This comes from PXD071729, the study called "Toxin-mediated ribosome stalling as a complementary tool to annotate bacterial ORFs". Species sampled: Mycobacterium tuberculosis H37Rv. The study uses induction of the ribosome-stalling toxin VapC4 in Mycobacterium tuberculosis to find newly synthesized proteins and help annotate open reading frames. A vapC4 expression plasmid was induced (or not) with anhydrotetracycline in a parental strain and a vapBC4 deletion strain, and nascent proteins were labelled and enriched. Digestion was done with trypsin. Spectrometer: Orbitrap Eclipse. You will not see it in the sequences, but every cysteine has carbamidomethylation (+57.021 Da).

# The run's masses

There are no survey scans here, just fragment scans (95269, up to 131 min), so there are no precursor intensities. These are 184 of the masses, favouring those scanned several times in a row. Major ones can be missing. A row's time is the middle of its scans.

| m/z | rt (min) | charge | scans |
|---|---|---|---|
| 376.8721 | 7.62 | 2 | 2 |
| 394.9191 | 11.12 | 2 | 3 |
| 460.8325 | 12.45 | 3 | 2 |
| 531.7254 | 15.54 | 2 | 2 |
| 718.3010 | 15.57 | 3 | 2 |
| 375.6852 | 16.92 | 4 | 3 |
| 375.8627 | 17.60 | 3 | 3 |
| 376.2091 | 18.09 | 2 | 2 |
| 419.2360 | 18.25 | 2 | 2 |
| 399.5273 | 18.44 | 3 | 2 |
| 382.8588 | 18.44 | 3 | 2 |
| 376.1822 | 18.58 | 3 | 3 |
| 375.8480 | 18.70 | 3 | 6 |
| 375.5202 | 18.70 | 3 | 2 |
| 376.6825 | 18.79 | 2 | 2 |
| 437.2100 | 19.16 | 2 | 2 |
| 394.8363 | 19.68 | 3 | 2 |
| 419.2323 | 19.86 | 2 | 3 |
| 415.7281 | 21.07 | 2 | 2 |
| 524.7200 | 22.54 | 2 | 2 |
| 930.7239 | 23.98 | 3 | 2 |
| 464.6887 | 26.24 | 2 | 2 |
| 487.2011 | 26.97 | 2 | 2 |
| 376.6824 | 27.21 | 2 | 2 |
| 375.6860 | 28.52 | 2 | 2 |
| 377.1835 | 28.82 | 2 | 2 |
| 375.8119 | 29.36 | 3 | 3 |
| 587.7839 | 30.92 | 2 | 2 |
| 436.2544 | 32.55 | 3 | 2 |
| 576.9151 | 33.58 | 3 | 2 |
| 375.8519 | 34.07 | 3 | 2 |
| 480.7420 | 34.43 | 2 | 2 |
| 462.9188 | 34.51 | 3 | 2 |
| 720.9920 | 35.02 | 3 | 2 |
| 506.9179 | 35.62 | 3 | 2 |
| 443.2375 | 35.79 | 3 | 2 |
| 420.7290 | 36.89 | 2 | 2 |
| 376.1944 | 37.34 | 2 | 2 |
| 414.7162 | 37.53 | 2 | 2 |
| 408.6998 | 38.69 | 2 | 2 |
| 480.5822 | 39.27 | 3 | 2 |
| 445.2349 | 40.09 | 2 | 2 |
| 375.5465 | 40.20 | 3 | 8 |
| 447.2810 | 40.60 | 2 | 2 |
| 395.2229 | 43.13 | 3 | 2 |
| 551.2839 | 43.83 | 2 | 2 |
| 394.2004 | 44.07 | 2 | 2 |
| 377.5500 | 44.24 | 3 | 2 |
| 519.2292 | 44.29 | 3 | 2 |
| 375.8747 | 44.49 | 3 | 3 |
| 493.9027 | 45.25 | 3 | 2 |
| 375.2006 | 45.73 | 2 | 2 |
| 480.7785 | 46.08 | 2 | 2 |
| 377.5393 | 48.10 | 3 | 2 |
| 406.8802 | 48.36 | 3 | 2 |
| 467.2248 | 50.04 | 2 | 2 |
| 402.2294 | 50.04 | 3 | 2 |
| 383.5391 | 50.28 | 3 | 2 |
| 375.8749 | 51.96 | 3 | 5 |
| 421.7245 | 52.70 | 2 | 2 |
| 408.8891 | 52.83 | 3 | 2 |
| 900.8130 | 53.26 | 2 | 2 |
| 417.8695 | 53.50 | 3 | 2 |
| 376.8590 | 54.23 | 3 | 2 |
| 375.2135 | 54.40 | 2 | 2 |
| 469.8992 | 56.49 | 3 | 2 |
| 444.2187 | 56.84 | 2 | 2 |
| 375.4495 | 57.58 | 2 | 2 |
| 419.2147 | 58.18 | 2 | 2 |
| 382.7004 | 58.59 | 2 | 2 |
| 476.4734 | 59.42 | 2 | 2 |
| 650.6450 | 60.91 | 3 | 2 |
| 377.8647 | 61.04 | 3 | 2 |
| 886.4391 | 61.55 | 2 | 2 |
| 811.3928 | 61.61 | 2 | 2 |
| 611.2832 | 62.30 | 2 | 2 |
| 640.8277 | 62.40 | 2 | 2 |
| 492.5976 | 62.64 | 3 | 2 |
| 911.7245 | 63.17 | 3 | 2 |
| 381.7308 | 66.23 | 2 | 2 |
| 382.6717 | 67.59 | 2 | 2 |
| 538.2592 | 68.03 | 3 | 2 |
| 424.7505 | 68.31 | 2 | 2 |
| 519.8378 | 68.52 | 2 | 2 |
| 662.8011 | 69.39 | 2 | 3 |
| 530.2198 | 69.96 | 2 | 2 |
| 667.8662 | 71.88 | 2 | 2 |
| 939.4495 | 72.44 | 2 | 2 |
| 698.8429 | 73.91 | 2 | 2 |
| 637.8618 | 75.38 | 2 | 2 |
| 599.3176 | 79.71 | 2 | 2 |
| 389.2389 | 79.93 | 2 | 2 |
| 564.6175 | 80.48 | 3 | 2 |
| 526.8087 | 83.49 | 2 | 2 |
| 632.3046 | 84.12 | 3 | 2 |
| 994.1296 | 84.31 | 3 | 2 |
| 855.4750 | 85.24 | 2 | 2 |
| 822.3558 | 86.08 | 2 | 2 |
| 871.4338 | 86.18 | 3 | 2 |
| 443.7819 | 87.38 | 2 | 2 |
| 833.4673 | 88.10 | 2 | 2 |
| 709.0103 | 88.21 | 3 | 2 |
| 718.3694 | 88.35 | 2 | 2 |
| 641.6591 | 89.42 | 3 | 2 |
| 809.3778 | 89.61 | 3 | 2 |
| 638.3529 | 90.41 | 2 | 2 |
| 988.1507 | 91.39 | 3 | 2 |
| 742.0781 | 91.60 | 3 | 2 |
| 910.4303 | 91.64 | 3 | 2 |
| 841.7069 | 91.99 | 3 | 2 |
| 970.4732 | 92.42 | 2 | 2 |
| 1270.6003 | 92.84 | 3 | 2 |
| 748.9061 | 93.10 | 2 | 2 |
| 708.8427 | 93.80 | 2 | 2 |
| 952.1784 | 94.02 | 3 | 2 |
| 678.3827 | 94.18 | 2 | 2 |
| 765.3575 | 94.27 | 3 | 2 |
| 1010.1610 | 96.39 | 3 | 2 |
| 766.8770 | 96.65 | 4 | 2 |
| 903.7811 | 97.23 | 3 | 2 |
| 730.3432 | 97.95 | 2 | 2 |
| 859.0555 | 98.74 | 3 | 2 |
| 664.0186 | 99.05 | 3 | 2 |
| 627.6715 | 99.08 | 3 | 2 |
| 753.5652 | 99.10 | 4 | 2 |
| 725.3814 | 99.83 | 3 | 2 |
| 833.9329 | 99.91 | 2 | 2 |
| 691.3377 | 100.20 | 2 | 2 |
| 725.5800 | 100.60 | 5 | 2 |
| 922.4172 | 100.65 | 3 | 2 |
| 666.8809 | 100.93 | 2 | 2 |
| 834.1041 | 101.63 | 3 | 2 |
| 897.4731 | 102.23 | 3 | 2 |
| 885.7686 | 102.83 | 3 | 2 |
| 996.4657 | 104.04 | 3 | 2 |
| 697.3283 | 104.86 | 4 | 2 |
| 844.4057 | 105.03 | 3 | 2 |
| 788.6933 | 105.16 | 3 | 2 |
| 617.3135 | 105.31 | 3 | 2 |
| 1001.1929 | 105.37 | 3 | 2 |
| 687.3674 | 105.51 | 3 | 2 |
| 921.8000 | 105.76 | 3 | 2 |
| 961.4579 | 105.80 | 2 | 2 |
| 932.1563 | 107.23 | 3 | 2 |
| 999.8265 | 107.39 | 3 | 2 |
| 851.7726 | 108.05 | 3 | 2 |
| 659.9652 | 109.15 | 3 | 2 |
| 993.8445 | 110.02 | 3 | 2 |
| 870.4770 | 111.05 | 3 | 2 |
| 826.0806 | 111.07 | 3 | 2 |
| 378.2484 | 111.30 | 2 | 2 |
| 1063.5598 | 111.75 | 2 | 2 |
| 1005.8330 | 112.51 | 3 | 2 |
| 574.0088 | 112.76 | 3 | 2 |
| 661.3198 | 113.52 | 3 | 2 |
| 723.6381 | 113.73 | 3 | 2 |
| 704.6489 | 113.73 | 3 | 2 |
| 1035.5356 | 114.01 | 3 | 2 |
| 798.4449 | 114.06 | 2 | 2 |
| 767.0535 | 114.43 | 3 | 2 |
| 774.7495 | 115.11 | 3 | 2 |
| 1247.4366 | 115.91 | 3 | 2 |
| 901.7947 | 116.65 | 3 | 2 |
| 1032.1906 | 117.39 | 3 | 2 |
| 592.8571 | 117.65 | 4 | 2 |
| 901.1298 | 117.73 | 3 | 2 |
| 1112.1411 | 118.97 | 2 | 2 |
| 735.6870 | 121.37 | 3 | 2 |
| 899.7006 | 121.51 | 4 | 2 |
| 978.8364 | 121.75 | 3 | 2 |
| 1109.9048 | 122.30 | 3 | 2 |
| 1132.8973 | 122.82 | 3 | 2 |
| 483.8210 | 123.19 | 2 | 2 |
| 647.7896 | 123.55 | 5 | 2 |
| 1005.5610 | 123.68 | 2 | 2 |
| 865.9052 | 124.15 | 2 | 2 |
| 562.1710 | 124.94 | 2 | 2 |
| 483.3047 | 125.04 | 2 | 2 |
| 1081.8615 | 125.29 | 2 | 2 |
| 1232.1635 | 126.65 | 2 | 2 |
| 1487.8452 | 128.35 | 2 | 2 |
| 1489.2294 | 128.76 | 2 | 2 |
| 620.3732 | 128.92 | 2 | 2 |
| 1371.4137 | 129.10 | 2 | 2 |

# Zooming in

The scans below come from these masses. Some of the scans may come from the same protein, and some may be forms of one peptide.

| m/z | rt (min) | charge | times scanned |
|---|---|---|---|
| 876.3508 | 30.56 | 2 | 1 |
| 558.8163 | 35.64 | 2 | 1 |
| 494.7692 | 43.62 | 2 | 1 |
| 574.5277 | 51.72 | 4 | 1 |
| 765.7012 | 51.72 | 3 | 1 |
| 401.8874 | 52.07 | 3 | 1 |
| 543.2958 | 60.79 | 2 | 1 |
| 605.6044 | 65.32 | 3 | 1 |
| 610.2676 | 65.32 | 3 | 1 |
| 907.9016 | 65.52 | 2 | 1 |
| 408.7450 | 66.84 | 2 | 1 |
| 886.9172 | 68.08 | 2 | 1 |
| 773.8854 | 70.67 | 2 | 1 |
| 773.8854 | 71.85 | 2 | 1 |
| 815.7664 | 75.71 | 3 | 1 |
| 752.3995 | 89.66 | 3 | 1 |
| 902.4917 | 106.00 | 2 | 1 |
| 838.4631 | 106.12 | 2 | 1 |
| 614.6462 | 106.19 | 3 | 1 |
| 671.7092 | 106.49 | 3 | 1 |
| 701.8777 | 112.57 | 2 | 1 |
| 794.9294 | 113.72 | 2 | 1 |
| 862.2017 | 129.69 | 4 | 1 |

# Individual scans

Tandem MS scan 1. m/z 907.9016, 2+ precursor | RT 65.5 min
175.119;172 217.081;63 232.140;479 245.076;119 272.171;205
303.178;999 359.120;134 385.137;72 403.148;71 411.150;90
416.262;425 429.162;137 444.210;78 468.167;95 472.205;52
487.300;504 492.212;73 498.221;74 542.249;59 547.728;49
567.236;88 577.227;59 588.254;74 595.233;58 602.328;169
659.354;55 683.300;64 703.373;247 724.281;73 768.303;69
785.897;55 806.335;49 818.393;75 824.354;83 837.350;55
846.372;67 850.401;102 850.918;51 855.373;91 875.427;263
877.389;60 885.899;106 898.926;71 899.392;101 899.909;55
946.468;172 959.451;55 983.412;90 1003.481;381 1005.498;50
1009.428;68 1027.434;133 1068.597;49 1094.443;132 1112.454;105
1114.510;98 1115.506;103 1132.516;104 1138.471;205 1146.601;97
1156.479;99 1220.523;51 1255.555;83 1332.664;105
Interpreted peaks: y1 (175.12), a2 (217.08), y2 (232.14), b2 (245.08), y3 (303.18), int DTDA (403.15), y4 (416.26), b4-H2O (429.16), y5 (487.30), b5-H2O (542.25), y6 (602.33), y7 (703.37), y8 (818.39), y17^2 (850.40), y9 (875.43), parent-NH3^2 (899.39), y10 (946.47), y11 (1003.48), b11-H2O (1094.44), b11 (1112.45), y12-H2O (1138.47), y12 (1156.48), y13 (1255.56)
Suggested sequence: DETTIVEGAGDTDAIAGR with an aluminium ion in place of three protons (+23.958 Da) (unlocalised)
Match confidence: 90%
Other contenders: none
Protein: Chaperonin GroEL 2 (groEL2, P9WPE7)

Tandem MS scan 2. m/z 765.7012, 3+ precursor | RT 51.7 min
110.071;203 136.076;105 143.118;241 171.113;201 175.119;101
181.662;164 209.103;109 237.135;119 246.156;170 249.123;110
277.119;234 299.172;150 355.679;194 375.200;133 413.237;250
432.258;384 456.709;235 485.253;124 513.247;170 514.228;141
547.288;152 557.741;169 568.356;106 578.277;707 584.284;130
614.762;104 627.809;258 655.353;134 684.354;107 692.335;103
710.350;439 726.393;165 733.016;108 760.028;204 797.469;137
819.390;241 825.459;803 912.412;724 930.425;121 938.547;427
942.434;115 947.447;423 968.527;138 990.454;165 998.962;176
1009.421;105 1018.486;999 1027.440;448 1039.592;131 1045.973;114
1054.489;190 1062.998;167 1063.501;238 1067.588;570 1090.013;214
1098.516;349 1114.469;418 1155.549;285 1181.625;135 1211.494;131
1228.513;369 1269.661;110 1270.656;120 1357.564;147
Interpreted peaks: immonium Y (136.08), a2 (143.12), b2 (171.11), b3 (299.17), y5^2 (355.68), b7^2 (413.24), y3 (432.26), y7^2 (456.71), y8^2 (514.23), y4 (547.29), y9^2 (557.74), b5 (568.36), y10^2 (614.76), y5 (710.35), parent-NH3^3 (760.03), a7 (797.47), b7 (825.46), y7 (912.41), b8 (938.55), y15^2 (942.43), y16-NH3^2 (990.45), y16^2 (998.96), y8-H2O (1009.42), y8 (1027.44), a9 (1039.59), y17-NH3^2 (1054.49), y17^2 (1063.00), y17^2 iso1 (1063.50), b9 (1067.59), y18-NH3^2 (1090.01), y18^2 (1098.52), y9 (1114.47), b10 (1181.63), y10-NH3 (1211.49), y10 (1228.51), y11 (1357.56)
Suggested sequence: VAQIRQEIENSDSDYDREK
Match confidence: 99%
Other contenders: none
Protein: Chaperonin GroEL 2 (groEL2, P9WPE7)
Probable co-eluting peptide: FEVHAQTVEDEAR, charge 2, m/z 765.86; its peaks: y1 (175.12), y2 (246.16), b2 (277.12), y3 (375.20), b4 (513.25), b5 (584.28), y7 (819.39), y8 (947.45), y9 (1018.49), y10 (1155.55)

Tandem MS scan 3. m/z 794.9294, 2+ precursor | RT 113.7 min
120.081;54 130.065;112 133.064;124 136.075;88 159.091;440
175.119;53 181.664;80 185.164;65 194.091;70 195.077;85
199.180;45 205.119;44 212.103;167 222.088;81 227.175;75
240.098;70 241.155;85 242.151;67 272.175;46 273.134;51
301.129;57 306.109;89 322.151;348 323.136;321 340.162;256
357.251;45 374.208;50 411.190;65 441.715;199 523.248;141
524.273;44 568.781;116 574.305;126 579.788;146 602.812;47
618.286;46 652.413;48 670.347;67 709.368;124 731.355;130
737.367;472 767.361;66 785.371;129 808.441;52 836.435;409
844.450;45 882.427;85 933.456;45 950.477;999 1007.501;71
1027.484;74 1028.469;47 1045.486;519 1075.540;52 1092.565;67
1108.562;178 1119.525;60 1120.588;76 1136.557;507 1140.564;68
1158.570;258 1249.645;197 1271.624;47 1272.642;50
Interpreted peaks: immonium Y (136.08), y2 (205.12), b2-H2O (240.10), b4-NH3 (411.19), b5-NH3 (524.27), b6 (670.35), b7-H2O (767.36), b7 (785.37), b8 (882.43), b9-H2O (1027.48), b9-NH3 (1028.47), b9 (1045.49), b10-H2O (1140.56), b10 (1158.57)
Suggested sequence: QEAVLEDPYILLVS
Match confidence: 90%
Other contenders: none
Protein: Chaperonin GroEL 2 (groEL2, P9WPE7)

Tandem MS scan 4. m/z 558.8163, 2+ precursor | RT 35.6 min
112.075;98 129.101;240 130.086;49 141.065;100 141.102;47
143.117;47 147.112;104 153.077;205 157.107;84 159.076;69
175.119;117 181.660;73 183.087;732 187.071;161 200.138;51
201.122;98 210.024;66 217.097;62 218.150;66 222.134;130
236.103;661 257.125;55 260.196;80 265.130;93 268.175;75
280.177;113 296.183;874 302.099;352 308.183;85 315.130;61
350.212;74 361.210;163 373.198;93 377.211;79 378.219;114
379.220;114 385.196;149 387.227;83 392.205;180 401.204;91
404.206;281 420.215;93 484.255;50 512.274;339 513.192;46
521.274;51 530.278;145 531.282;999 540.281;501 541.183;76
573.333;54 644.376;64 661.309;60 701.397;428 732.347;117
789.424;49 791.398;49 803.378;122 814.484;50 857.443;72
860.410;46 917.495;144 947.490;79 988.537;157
Interpreted peaks: y1-H2O (129.10), y1-NH3 (130.09), y1 (147.11), b2 (200.14), y2 (260.20), b9-H2O^2 (420.22), y7 (789.42), b9 (857.44), y9 (917.50), y10 (988.54)
Suggested sequence: KAGAATEVELK
Match confidence: 70%
Other contenders: none
Protein: Chaperonin GroEL 2 (groEL2, P9WPE7), if the peptide is right

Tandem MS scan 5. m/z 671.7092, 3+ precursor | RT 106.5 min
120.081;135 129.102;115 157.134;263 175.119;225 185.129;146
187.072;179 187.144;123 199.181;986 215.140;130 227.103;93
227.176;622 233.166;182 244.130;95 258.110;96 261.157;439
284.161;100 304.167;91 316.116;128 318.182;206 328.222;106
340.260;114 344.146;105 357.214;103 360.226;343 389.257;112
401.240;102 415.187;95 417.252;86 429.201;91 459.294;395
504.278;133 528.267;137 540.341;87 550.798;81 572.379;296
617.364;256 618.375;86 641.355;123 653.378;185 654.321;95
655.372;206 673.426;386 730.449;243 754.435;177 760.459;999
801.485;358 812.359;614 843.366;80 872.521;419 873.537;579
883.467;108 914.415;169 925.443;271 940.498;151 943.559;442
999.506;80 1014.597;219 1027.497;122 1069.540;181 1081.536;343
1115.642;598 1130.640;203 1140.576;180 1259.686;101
Interpreted peaks: y1-H2O (129.10), int IA-CO (157.13), int IA (185.13), int EG (187.07), int TL-CO (187.14), a2 (199.18), int TL (215.14), b2 (227.18), y2-NH3 (244.13), int GEA (258.11), y2 (261.16), int AED (316.12), b3 (340.26), int EDV (344.15), y3 (360.23), int STLV (401.24), int IAED (429.20), y4 (459.29), b5 (540.34), y5 (572.38), b6 (655.37), y6 (673.43), b7 (754.44), y7 (760.46), y8 (873.54), b8 (883.47), b9 (940.50), b10 (1069.54), y11 (1130.64), b11 (1140.58), y12 (1259.69)
Suggested sequence: LIIAEDVEGEALSTLVVNK
Match confidence: 99%
Other contenders: none
Protein: Chaperonin GroEL 2 (groEL2, P9WPE7)

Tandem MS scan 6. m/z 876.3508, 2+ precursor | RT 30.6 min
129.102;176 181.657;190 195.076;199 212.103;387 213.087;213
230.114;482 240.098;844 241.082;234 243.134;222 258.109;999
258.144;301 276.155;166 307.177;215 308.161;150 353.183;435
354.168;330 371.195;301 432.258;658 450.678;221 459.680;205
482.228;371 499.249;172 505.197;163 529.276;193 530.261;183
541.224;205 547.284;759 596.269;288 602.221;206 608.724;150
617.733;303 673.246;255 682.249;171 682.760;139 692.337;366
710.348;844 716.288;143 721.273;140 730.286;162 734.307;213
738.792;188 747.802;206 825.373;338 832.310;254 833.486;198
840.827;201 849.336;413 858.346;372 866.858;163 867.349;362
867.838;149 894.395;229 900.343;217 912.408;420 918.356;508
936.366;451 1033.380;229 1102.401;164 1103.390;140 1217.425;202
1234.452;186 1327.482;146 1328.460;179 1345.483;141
Relative to scan 2, the neutral mass is about 543.39 Da lighter. The peaks in common include that scan's y3, y4 and y5.
Interpreted peaks: y1-H2O (129.10), a2 (230.11), b2-H2O (240.10), b2-NH3 (241.08), int EI (243.13), b2 (258.11), y2-H2O (258.14), y2 (276.16), b3-H2O (353.18), b3-NH3 (354.17), b3 (371.20), y3 (432.26), y7-H2O^2 (459.68), b4-H2O (482.23), y4-H2O (529.28), y4-NH3 (530.26), y4 (547.28), b5-H2O (596.27), y10-H2O^2 (617.73), y11-H2O^2 (682.25), y5-H2O (692.34), y5 (710.35), y12-H2O^2 (738.79), y12^2 (747.80), y6-NH3 (832.31), y6 (849.34), parent-H2O^2 (867.35), parent-NH3^2 (867.84), y7-H2O (918.36), y7 (936.37), y8-H2O (1033.38), y10-H2O (1234.45)
Suggested sequence: QEIENSDSDYDREK plus an aluminium ion in place of three protons (+23.958 Da), site not determined
Match confidence: 90%
Other contenders: none
Protein: Chaperonin GroEL 2 (groEL2, P9WPE7)

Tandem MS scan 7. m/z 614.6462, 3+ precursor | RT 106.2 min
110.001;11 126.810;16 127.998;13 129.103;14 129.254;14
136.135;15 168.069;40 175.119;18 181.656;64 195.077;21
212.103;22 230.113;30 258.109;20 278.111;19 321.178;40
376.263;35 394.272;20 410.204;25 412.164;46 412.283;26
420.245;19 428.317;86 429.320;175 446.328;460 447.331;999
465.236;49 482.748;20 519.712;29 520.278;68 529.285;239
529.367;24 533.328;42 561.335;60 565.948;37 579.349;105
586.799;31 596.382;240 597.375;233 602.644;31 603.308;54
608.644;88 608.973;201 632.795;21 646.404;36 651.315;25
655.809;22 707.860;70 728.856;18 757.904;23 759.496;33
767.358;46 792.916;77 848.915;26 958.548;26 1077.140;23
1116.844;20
Interpreted peaks: y1-H2O (129.10), a2 (230.11), b2 (258.11), y3 (321.18), b4-H2O (410.20), y4 (420.25), y5 (533.33), y10^2 (586.80), parent-H2O^3 (608.64), parent-NH3^3 (608.97), y6 (646.40), y11^2 (651.32), y12^2 (707.86), y7 (759.50), y14^2 (792.92), y15-NH3^2 (848.92)
Suggested sequence: QEAVLEDPYILLVSSK and a calcium ion in place of two protons (+37.947 Da), position not fixed by the fragments
Match confidence: 75%
Other contenders: none
Protein: Chaperonin GroEL 2 (groEL2, P9WPE7), if the peptide is right

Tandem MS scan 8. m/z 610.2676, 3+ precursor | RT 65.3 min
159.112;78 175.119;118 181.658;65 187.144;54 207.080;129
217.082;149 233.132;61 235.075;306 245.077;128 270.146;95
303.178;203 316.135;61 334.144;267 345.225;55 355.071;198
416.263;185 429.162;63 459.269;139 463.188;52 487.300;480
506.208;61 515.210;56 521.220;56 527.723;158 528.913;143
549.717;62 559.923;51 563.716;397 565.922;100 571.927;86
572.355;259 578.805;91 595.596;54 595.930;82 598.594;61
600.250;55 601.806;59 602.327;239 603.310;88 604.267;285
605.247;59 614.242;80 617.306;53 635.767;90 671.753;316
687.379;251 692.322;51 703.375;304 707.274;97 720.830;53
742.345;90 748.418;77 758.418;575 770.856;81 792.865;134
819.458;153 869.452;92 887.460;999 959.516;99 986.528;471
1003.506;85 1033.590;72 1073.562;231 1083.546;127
Interpreted peaks: y1 (175.12), a2 (217.08), b2 (245.08), y3 (303.18), y4 (416.26), b4-H2O (429.16), y5 (487.30), y16^3 (528.91), y17^3 (571.93), y6 (602.33), parent-H2O^3 (604.27), y7 (703.38), y15^2 (742.35), y16^2 (792.87)
Suggested sequence: DETTIVEGAGDTDAIAGR with a calcium ion in place of two protons (+37.947 Da); the site is not settled
Match confidence: 40%
Other contenders: none
Protein: Chaperonin GroEL 2 (groEL2, P9WPE7), if the peptide is right

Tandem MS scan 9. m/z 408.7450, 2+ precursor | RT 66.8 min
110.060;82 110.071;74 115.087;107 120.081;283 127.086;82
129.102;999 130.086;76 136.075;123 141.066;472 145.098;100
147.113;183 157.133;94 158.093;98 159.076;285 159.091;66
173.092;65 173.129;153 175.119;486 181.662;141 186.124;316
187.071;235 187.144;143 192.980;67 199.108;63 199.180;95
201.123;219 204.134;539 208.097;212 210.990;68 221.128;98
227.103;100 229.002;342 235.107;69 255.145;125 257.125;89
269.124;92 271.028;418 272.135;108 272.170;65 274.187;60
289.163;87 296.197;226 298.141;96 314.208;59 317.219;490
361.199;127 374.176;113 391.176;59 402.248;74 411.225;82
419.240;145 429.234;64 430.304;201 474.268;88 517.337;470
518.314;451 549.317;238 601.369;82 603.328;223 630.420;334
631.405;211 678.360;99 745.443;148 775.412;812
Interpreted peaks: y1-H2O (129.10), y1-NH3 (130.09), y1 (147.11), a2 (159.08), y2-H2O (186.12), b2 (187.07), y2 (204.13), int LSL-H2O (296.20), int LSL (314.21), y3 (317.22), int DLSL (429.23), y4 (430.30), y5 (517.34), y6 (630.42), y7 (745.44)
Suggested sequence: ADLSLLGK
Match confidence: 99%
Other contenders: none
Protein: Chaperonin GroEL 2 (groEL2, P9WPE7)

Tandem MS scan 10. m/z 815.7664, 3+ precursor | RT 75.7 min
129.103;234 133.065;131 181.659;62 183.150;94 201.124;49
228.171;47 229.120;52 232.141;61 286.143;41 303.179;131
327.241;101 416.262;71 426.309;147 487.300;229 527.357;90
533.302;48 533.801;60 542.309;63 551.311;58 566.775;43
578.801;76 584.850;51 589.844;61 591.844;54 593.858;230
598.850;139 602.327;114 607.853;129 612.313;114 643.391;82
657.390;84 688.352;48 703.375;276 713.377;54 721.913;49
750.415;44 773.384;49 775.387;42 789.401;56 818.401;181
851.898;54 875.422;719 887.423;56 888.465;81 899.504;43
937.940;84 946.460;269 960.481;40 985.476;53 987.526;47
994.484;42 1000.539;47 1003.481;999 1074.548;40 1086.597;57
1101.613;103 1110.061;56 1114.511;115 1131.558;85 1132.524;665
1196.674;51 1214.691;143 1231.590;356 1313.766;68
Against scan 1, this peptide measures about 630.49 Da heavier. Recurring here: that scan's y4, y5, y6, y7, y8, y9, y10 and y11.
Interpreted peaks: int VT (201.12), b2 (228.17), int VE (229.12), y2 (232.14), y3 (303.18), b3 (327.24), y4 (416.26), b4 (426.31), y5 (487.30), b5 (527.36), b10-H2O^2 (542.31), b10^2 (551.31), b11-H2O^2 (598.85), y6 (602.33), b11^2 (607.85), b12^2 (657.39), y7 (703.38), b13^2 (721.91), b14^2 (750.42), y8 (818.40), y9 (875.42), y18-NH3^2 (887.42), y10 (946.46), y11-H2O (985.48), y11 (1003.48), b10 (1101.61), y12-H2O (1114.51), y12 (1132.52), b11-H2O (1196.67), b11 (1214.69), y13 (1231.59), b12 (1313.77)
Suggested sequence: KVVVTKDETTIVEGAGDTDAIAGR
Match confidence: 99%
Other contenders: none
Protein: Chaperonin GroEL 2 (groEL2, P9WPE7)

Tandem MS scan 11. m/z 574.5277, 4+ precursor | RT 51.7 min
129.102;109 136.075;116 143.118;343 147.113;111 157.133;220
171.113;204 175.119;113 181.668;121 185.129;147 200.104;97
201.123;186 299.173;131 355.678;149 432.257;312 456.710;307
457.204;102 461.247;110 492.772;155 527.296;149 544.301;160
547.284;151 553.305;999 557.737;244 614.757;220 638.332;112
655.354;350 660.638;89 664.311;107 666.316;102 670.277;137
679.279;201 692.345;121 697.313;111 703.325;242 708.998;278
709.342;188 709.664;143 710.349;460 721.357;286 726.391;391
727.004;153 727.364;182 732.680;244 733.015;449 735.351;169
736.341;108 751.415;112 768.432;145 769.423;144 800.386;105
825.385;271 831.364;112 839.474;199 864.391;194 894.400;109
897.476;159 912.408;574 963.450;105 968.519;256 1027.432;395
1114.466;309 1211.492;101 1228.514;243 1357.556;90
The same neutral mass as scan 2, at another charge and at about the same time. Recurring here: that scan's y7, y7^2, y8, y9, y9^2, y10, y10^2 and y11.
Interpreted peaks: y1-H2O (129.10), immonium Y (136.08), a2 (143.12), y1 (147.11), b2 (171.11), int AQ (200.10), b3 (299.17), y5^2 (355.68), y3 (432.26), y7^2 (456.71), int IRQE (527.30), y4 (547.28), y9^2 (557.74), y10^2 (614.76), y16^3 (666.32), y11-H2O^2 (670.28), y11^2 (679.28), b12^2 (692.35), y17^3 (709.00), y5 (710.35), y18^3 (732.68), y18^3 iso1 (733.02), y6 (825.39), y7-H2O (894.40), y7 (912.41), y8 (1027.43), y9 (1114.47), y10-NH3 (1211.49), y10 (1228.51), y11 (1357.56)
Suggested sequence: VAQIRQEIENSDSDYDREK
Match confidence: 99%
Other contenders: none
Protein: Chaperonin GroEL 2 (groEL2, P9WPE7)

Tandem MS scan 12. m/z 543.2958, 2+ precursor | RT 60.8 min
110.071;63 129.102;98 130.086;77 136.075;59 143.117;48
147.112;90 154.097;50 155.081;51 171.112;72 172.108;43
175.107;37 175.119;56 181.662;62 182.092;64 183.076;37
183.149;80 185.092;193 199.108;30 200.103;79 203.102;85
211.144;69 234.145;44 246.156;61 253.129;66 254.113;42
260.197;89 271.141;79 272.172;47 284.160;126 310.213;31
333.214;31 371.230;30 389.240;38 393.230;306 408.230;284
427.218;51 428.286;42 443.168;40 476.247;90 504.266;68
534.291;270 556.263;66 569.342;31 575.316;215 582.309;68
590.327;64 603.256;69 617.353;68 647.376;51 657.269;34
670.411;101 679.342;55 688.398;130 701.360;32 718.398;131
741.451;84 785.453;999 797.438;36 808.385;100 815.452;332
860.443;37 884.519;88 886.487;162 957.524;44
Interpreted peaks: y1-H2O (129.10), y1-NH3 (130.09), y1 (147.11), a2 (172.11), b2-H2O (182.09), b2-NH3 (183.08), b2 (200.10), b3-H2O (253.13), b3-NH3 (254.11), y2 (260.20), b3 (271.14), y3-H2O (371.23), y3 (389.24), y7^2 (408.23), int PTLD (427.22), y4 (504.27), parent-H2O^2 (534.29), int PTLDE (556.26), y5 (617.35), b7-H2O (679.34), y6 (718.40), y7-H2O (797.44), b8-H2O (808.39), y7 (815.45), y8 (886.49), y9 (957.52)
Suggested sequence: QAAPTLDELK
Match confidence: 99%
Other contenders: none
Protein: Chaperonin GroEL 2 (groEL2, P9WPE7)

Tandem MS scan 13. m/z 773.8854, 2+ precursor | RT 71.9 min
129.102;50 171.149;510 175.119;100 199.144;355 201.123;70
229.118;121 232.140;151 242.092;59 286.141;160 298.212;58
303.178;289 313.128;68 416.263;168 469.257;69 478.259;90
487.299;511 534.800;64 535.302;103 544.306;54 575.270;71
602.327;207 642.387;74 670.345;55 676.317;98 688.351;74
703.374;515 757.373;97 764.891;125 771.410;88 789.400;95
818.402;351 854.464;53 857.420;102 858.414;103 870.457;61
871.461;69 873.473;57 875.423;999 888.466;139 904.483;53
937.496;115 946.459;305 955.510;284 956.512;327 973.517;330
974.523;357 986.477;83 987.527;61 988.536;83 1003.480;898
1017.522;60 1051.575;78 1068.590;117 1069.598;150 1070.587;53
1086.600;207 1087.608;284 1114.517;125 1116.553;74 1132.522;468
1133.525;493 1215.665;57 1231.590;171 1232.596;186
Compared with scan 10, the neutral mass is about 898.52 Da lighter. Shared peaks include scan 10's y6, y7, y8, y9, y10, y11, y12 and y13.
Interpreted peaks: y1 (175.12), int VE-CO (201.12), int VE (229.12), y2 (232.14), int VEG (286.14), y3 (303.18), y4 (416.26), y5 (487.30), y6 (602.33), y7 (703.37), parent-H2O^2 (764.89), y8 (818.40), y9-H2O (857.42), y9 (875.42), y10 (946.46), y11 (1003.48), y12-H2O (1114.52), y12 (1132.52), y12 iso1 (1133.53), y13 (1231.59), y13 iso1 (1232.60)
Suggested sequence: TTIVEGAGDTDAIAGR
Match confidence: 99%
Other contenders: none
Protein: Chaperonin GroEL 2 (groEL2, P9WPE7)

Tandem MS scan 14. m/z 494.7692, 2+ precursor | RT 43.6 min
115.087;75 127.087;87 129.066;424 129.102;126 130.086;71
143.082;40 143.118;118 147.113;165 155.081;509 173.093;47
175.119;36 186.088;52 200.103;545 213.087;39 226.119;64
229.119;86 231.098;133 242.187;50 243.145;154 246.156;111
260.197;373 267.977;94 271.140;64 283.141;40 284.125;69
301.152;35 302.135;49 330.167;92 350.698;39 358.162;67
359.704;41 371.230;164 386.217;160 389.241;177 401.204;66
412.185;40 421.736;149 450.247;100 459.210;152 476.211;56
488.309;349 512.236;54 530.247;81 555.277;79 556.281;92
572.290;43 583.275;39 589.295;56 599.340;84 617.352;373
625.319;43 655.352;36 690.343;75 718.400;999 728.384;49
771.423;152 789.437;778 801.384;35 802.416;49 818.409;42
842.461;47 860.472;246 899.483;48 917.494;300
Interpreted peaks: int AA-CO (115.09), b2 (129.07), y1-H2O (129.10), y1-NH3 (130.09), int AA (143.08), y1 (147.11), int AT-H2O (155.08), int AT (173.09), b3 (200.10), int TE-H2O (213.09), int EV (229.12), int TE (231.10), y2-H2O (242.19), a4 (243.15), y2 (260.20), b4 (271.14), int ATE-H2O (284.13), int GAAT (301.15), int ATE (302.14), int TEV (330.17), y6-H2O^2 (350.70), int EVE (358.16), y6^2 (359.70), y3-H2O (371.23), y7-H2O^2 (386.22), y3 (389.24), int ATEV (401.20), y8-H2O^2 (421.74), y9-H2O^2 (450.25), int TEVE (459.21), y4 (488.31), y5-H2O (599.34), y5 (617.35), y6 (718.40), y7-H2O (771.42), y7 (789.44), y8-H2O (842.46), y8 (860.47), y9-H2O (899.48), y9 (917.49)
Suggested sequence: AGAATEVELK
Match confidence: 99%
Other contenders: none
Protein: Chaperonin GroEL 2 (groEL2, P9WPE7)

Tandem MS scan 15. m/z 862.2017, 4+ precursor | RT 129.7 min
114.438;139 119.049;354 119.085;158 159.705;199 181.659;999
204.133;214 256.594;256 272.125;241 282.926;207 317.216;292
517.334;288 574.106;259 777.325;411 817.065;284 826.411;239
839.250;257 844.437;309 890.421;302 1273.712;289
Interpreted peaks: y2 (204.13), y3 (317.22), y5 (517.33), b7 (777.33), b8-CH4SO (826.41), y32^4 (844.44), b8 (890.42), y12 (1273.71)
Suggested sequence: AM[Oxidation]LQDMAILTGGQVISEEVGLTLENADLSLLGK
Match confidence: 30%
Other contenders: AMLQDM[Oxidation]AILTGGQVISEEVGLTLENADLSLLGK, 30%
Protein: Chaperonin GroEL 2 (groEL2, P9WPE7), if the peptide is right

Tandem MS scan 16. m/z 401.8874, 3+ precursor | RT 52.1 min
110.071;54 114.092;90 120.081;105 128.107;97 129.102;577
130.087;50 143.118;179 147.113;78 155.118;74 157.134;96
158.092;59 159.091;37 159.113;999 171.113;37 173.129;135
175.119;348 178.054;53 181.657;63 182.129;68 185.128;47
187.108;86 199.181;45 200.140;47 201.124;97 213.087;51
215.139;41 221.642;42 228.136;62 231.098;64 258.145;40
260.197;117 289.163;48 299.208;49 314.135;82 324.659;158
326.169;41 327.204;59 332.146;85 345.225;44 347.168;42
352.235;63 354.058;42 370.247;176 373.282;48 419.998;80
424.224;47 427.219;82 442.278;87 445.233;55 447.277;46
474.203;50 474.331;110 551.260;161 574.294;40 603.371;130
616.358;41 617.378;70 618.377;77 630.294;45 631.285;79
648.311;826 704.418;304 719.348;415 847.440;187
Interpreted peaks: immonium F (120.08), int VA-CO (143.12), y1-NH3 (158.09), a2 (159.11), int VA (171.11), y1 (175.12), b2 (187.11), int KA (200.14), b3 (258.15), int AVK (299.21), y6^2 (324.66), b7^2 (327.20), y3 (347.17), int AVKA (370.25), y8^2 (424.22), y5 (551.26), y6-NH3 (631.29), y6 (648.31), y7 (719.35), y8 (847.44)
Suggested sequence: SVAVKAPGFGDR
Match confidence: 99%
Other contenders: none
Protein: Chaperonin GroEL 2 (groEL2, P9WPE7)

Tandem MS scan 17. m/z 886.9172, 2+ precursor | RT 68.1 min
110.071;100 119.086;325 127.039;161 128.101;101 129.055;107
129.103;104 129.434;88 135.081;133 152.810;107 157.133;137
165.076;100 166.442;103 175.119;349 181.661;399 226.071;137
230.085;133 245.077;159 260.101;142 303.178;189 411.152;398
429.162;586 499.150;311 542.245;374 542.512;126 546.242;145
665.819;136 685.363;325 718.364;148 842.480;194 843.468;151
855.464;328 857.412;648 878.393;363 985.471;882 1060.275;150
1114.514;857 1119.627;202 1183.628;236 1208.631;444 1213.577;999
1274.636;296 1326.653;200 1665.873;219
Interpreted peaks: y1 (175.12), b2 (245.08), y3 (303.18), b4-H2O (429.16), b5-H2O (542.25), y7 (685.36), y9 (857.41), y11 (985.47), y12 (1114.51), y13 (1213.58)
Suggested sequence: DETTIVEGAGDT[Dehydrated]DAIAGR
Match confidence: 45%
Other contenders: DETTIVEGAGDTD[Dehydrated]AIAGR, 40%
Protein: Chaperonin GroEL 2 (groEL2, P9WPE7)

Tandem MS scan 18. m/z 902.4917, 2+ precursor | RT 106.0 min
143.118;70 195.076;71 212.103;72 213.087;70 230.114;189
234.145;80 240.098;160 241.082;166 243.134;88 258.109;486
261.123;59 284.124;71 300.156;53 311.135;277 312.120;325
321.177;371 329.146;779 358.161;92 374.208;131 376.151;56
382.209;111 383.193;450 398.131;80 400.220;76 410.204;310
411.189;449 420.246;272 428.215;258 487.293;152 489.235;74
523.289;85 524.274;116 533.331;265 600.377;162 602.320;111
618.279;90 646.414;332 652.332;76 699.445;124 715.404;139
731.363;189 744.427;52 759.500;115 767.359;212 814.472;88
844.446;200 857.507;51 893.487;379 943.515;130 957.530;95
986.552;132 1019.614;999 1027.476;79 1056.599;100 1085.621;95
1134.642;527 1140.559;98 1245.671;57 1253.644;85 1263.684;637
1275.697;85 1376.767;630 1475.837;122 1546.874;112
Interpreted peaks: int DP (213.09), a2 (230.11), y2 (234.15), b2-H2O (240.10), b2-NH3 (241.08), int LE (243.13), b2 (258.11), int PY (261.12), int EAV (300.16), b3-H2O (311.14), b3-NH3 (312.12), y3 (321.18), b3 (329.15), int LED (358.16), int PYI (374.21), int DPY (376.15), a4 (400.22), b4-H2O (410.20), b4-NH3 (411.19), y4 (420.25), b4 (428.22), int PYIL (487.29), int DPYI (489.24), b5-H2O (523.29), b5-NH3 (524.27), y5 (533.33), int PYILL (600.38), y6 (646.41), b6-H2O (652.33), int PYILLV (699.45), y7 (759.50), b7-H2O (767.36), parent-H2O^2 (893.49), y9 (1019.61), b9-H2O (1027.48), y10 (1134.64), b10-H2O (1140.56), y11-H2O (1245.67), b11-H2O (1253.64), y11 (1263.68), y12 (1376.77), y13 (1475.84), y14 (1546.87)
Suggested sequence: QEAVLEDPYILLVSSK
Match confidence: 99%
Other contenders: none
Protein: Chaperonin GroEL 2 (groEL2, P9WPE7)

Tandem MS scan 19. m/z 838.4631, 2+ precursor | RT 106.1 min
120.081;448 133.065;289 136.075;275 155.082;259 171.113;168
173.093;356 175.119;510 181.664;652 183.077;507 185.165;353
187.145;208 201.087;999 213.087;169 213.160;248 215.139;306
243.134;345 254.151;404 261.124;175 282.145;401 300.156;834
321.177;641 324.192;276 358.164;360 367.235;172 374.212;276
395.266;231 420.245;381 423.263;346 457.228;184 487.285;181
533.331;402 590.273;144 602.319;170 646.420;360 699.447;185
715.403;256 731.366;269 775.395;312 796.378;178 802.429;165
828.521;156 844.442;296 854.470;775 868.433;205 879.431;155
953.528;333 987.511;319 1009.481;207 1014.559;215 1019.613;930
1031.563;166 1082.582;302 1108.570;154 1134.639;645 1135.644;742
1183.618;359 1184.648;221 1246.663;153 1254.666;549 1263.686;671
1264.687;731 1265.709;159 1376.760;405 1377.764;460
Against scan 18, this peptide measures about 128.06 Da lighter. Recurring here: scan 18's y3, y4, y5, y6, y9, y10, y11 and y12. Shifted by that mass: scan 18's b3 to 201.09 (b2 here), b4 to 300.16 (b3 here).
Interpreted peaks: immonium Y (136.08), a2 (173.09), b2-H2O (183.08), b2 (201.09), b3-H2O (282.15), b3 (300.16), y3 (321.18), y4 (420.25), int VLED (457.23), y5 (533.33), y6 (646.42), int PYILLV (699.45), y9 (1019.61), y10 (1134.64), y10 iso1 (1135.64), y11-NH3 (1246.66), y11 (1263.69), y11 iso1 (1264.69), y12 (1376.76), y12 iso1 (1377.76)
Suggested sequence: EAVLEDPYILLVSSK
Match confidence: 99%
Other contenders: none
Protein: Chaperonin GroEL 2 (groEL2, P9WPE7)

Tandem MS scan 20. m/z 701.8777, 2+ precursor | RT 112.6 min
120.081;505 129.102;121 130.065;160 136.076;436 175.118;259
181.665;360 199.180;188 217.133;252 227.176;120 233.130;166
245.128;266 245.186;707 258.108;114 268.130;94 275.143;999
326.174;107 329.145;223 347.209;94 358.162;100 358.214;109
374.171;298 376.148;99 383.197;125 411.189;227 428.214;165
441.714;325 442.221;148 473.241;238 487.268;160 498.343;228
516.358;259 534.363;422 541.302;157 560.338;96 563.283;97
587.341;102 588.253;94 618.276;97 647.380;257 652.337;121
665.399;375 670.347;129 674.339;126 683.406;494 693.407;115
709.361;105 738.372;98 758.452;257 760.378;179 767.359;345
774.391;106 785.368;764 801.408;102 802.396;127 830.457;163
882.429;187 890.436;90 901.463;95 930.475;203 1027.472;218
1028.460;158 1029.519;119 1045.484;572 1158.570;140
Compared with scan 3, this peptide measures about 186.10 Da lighter. The peaks in common include scan 3's b6, b7, b8, b9 and b10.
Interpreted peaks: immonium Y (136.08), y2-H2O (227.18), y2 (245.19), b2 (258.11), b3 (329.15), int LED (358.16), int DPY (376.15), b4-NH3 (411.19), b4 (428.21), b5 (541.30), b6-H2O (652.34), b6 (670.35), b7-H2O (767.36), b7 (785.37), b8 (882.43), b9-H2O (1027.47), b9-NH3 (1028.46), b9 (1045.48), b10 (1158.57)
Suggested sequence: QEAVLEDPYILL
Match confidence: 99%
Other contenders: none
Protein: Chaperonin GroEL 2 (groEL2, P9WPE7)

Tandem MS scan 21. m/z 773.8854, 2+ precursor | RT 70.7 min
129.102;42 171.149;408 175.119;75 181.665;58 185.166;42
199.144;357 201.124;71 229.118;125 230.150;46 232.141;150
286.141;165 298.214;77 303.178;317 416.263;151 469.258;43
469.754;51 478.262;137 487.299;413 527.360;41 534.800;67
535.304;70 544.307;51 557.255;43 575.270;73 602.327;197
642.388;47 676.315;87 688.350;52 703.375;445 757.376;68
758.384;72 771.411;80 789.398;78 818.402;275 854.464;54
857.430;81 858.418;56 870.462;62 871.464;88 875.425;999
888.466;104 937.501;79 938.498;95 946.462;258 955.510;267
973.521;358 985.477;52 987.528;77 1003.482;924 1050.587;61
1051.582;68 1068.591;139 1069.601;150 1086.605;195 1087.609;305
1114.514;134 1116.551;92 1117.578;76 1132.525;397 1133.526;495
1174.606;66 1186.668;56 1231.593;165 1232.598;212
The same precursor as scan 13. Shared peaks include scan 13's y6, y7, y8, y9, y10, y11, y12 and y13.
Interpreted peaks: y1 (175.12), int VE-CO (201.12), int VE (229.12), y2 (232.14), int VEG (286.14), y3 (303.18), y4 (416.26), y5 (487.30), y6 (602.33), y7 (703.38), y8 (818.40), y9 (875.43), y10 (946.46), y11-H2O (985.48), y11 (1003.48), y12-H2O (1114.51), y12 (1132.53), y12 iso1 (1133.53), y13 (1231.59), y13 iso1 (1232.60)
Suggested sequence: TTIVEGAGDTDAIAGR
Match confidence: 99%
Other contenders: none
Protein: Chaperonin GroEL 2 (groEL2, P9WPE7)

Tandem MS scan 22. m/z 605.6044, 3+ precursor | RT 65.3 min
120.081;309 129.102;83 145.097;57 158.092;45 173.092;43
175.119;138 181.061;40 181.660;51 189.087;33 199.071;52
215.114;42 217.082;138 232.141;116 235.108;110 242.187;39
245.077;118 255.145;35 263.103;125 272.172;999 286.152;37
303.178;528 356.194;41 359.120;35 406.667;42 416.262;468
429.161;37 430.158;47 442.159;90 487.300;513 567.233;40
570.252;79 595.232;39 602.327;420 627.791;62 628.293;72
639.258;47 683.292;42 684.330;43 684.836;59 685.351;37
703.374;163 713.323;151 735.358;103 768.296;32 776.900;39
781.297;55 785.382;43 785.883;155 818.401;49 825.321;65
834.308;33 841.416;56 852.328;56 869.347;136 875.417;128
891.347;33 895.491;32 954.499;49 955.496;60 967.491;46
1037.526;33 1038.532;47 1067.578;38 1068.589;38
Same neutral mass as scan 1, at another charge and at about the same time. The peaks in common include scan 1's y2, y3, y4, y5, y6, y7, y8 and y9.
Interpreted peaks: y1-NH3 (158.09), y1 (175.12), y2-NH3 (215.11), a2 (217.08), y2 (232.14), b2 (245.08), y3-NH3 (286.15), y3 (303.18), y4 (416.26), b4-H2O (429.16), y5 (487.30), y6 (602.33), y7 (703.37), y8 (818.40), b8 (869.35), y9 (875.42)
Suggested sequence: DETTIVEGAGDTDAIAGR with an aluminium ion in place of three protons (+23.958 Da); the site is not settled
Match confidence: 90%
Other contenders: none
Protein: Chaperonin GroEL 2 (groEL2, P9WPE7)

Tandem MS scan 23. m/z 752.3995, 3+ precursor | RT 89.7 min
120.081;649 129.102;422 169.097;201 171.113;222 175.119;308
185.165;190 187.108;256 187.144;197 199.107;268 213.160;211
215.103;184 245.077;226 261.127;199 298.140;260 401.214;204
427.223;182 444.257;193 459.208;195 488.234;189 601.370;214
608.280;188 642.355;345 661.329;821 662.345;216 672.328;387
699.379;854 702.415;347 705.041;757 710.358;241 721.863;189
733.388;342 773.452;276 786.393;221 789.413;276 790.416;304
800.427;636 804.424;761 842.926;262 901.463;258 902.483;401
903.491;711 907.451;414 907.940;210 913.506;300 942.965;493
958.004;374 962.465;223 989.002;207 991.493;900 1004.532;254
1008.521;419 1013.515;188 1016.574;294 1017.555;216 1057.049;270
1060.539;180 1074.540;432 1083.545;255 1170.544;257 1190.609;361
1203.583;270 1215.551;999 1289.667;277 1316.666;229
Interpreted peaks: y1-H2O (129.10), y6 (601.37), y7 (702.42), y20^3 (705.04), y8 (773.45), y17^2 (901.46), y9 (902.48), y18^2 (958.00), y19^2 (1008.52), y20^2 (1057.05), y11 (1074.54), y12 (1203.58), y13 (1316.67)
Suggested sequence: AAPTLDELKLEGDEATGANIVK
Match confidence: 99%
Other contenders: none
Protein: Chaperonin GroEL 2 (groEL2, P9WPE7)

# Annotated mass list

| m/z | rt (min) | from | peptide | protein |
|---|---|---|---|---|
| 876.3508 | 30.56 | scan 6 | QEIENSDSDYDREK, carrying an aluminium ion in place of three protons (+23.958 Da) at an undetermined site | groEL2 |
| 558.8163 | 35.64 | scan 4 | KAGAATEVELK (uncertain) | groEL2, if the peptide is right |
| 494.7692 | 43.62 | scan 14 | AGAATEVELK | groEL2 |
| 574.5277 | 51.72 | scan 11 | VAQIRQEIENSDSDYDREK | groEL2 |
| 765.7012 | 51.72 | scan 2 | VAQIRQEIENSDSDYDREK | groEL2 |
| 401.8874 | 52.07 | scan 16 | SVAVKAPGFGDR | groEL2 |
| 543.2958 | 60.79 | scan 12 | QAAPTLDELK | groEL2 |
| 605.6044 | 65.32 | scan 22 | DETTIVEGAGDTDAIAGR and an aluminium ion in place of three protons (+23.958 Da), position not fixed by the fragments | groEL2 |
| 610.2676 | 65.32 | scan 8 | DETTIVEGAGDTDAIAGR + a calcium ion in place of two protons (+37.947 Da) (site open) (only a guess) | groEL2, if the peptide is right |
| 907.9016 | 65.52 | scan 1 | DETTIVEGAGDTDAIAGR with an aluminium ion in place of three protons (+23.958 Da) (unlocalised) | groEL2 |
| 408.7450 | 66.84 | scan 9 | ADLSLLGK | groEL2 |
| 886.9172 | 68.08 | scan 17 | DETTIVEGAGDT[Dehydrated]DAIAGR (site uncertain) | groEL2 |
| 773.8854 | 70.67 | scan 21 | TTIVEGAGDTDAIAGR | groEL2 |
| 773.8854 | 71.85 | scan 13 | TTIVEGAGDTDAIAGR | groEL2 |
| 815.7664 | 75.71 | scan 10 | KVVVTKDETTIVEGAGDTDAIAGR | groEL2 |
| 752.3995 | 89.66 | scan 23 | AAPTLDELKLEGDEATGANIVK | groEL2 |
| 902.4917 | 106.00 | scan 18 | QEAVLEDPYILLVSSK | groEL2 |
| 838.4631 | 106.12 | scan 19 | EAVLEDPYILLVSSK | groEL2 |
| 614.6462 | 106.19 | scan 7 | QEAVLEDPYILLVSSK + a calcium ion in place of two protons (+37.947 Da) (site open) (uncertain) | groEL2, if the peptide is right |
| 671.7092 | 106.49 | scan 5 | LIIAEDVEGEALSTLVVNK | groEL2 |
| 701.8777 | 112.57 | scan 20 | QEAVLEDPYILL | groEL2 |
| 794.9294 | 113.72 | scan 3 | QEAVLEDPYILLVS | groEL2 |
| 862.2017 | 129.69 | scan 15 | AM[Oxidation]LQDMAILTGGQVISEEVGLTLENADLSLLGK (only a guess) | groEL2, if the peptide is right |

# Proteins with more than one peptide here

- Scans 1, 2, 3, 5, 6, 9, 10, 11, 12, 13, 14, 16, 17, 18, 19, 20, 21, 22 and 23: 15 peptides of Chaperonin GroEL 2 (groEL2, P9WPE7). These scans cover residues 209-224, 246-264, 271-282, 310-317, 320-362, 379-388 and 419-441 of its 540 residues. Scans 4, 7, 8 and 15 may belong here too.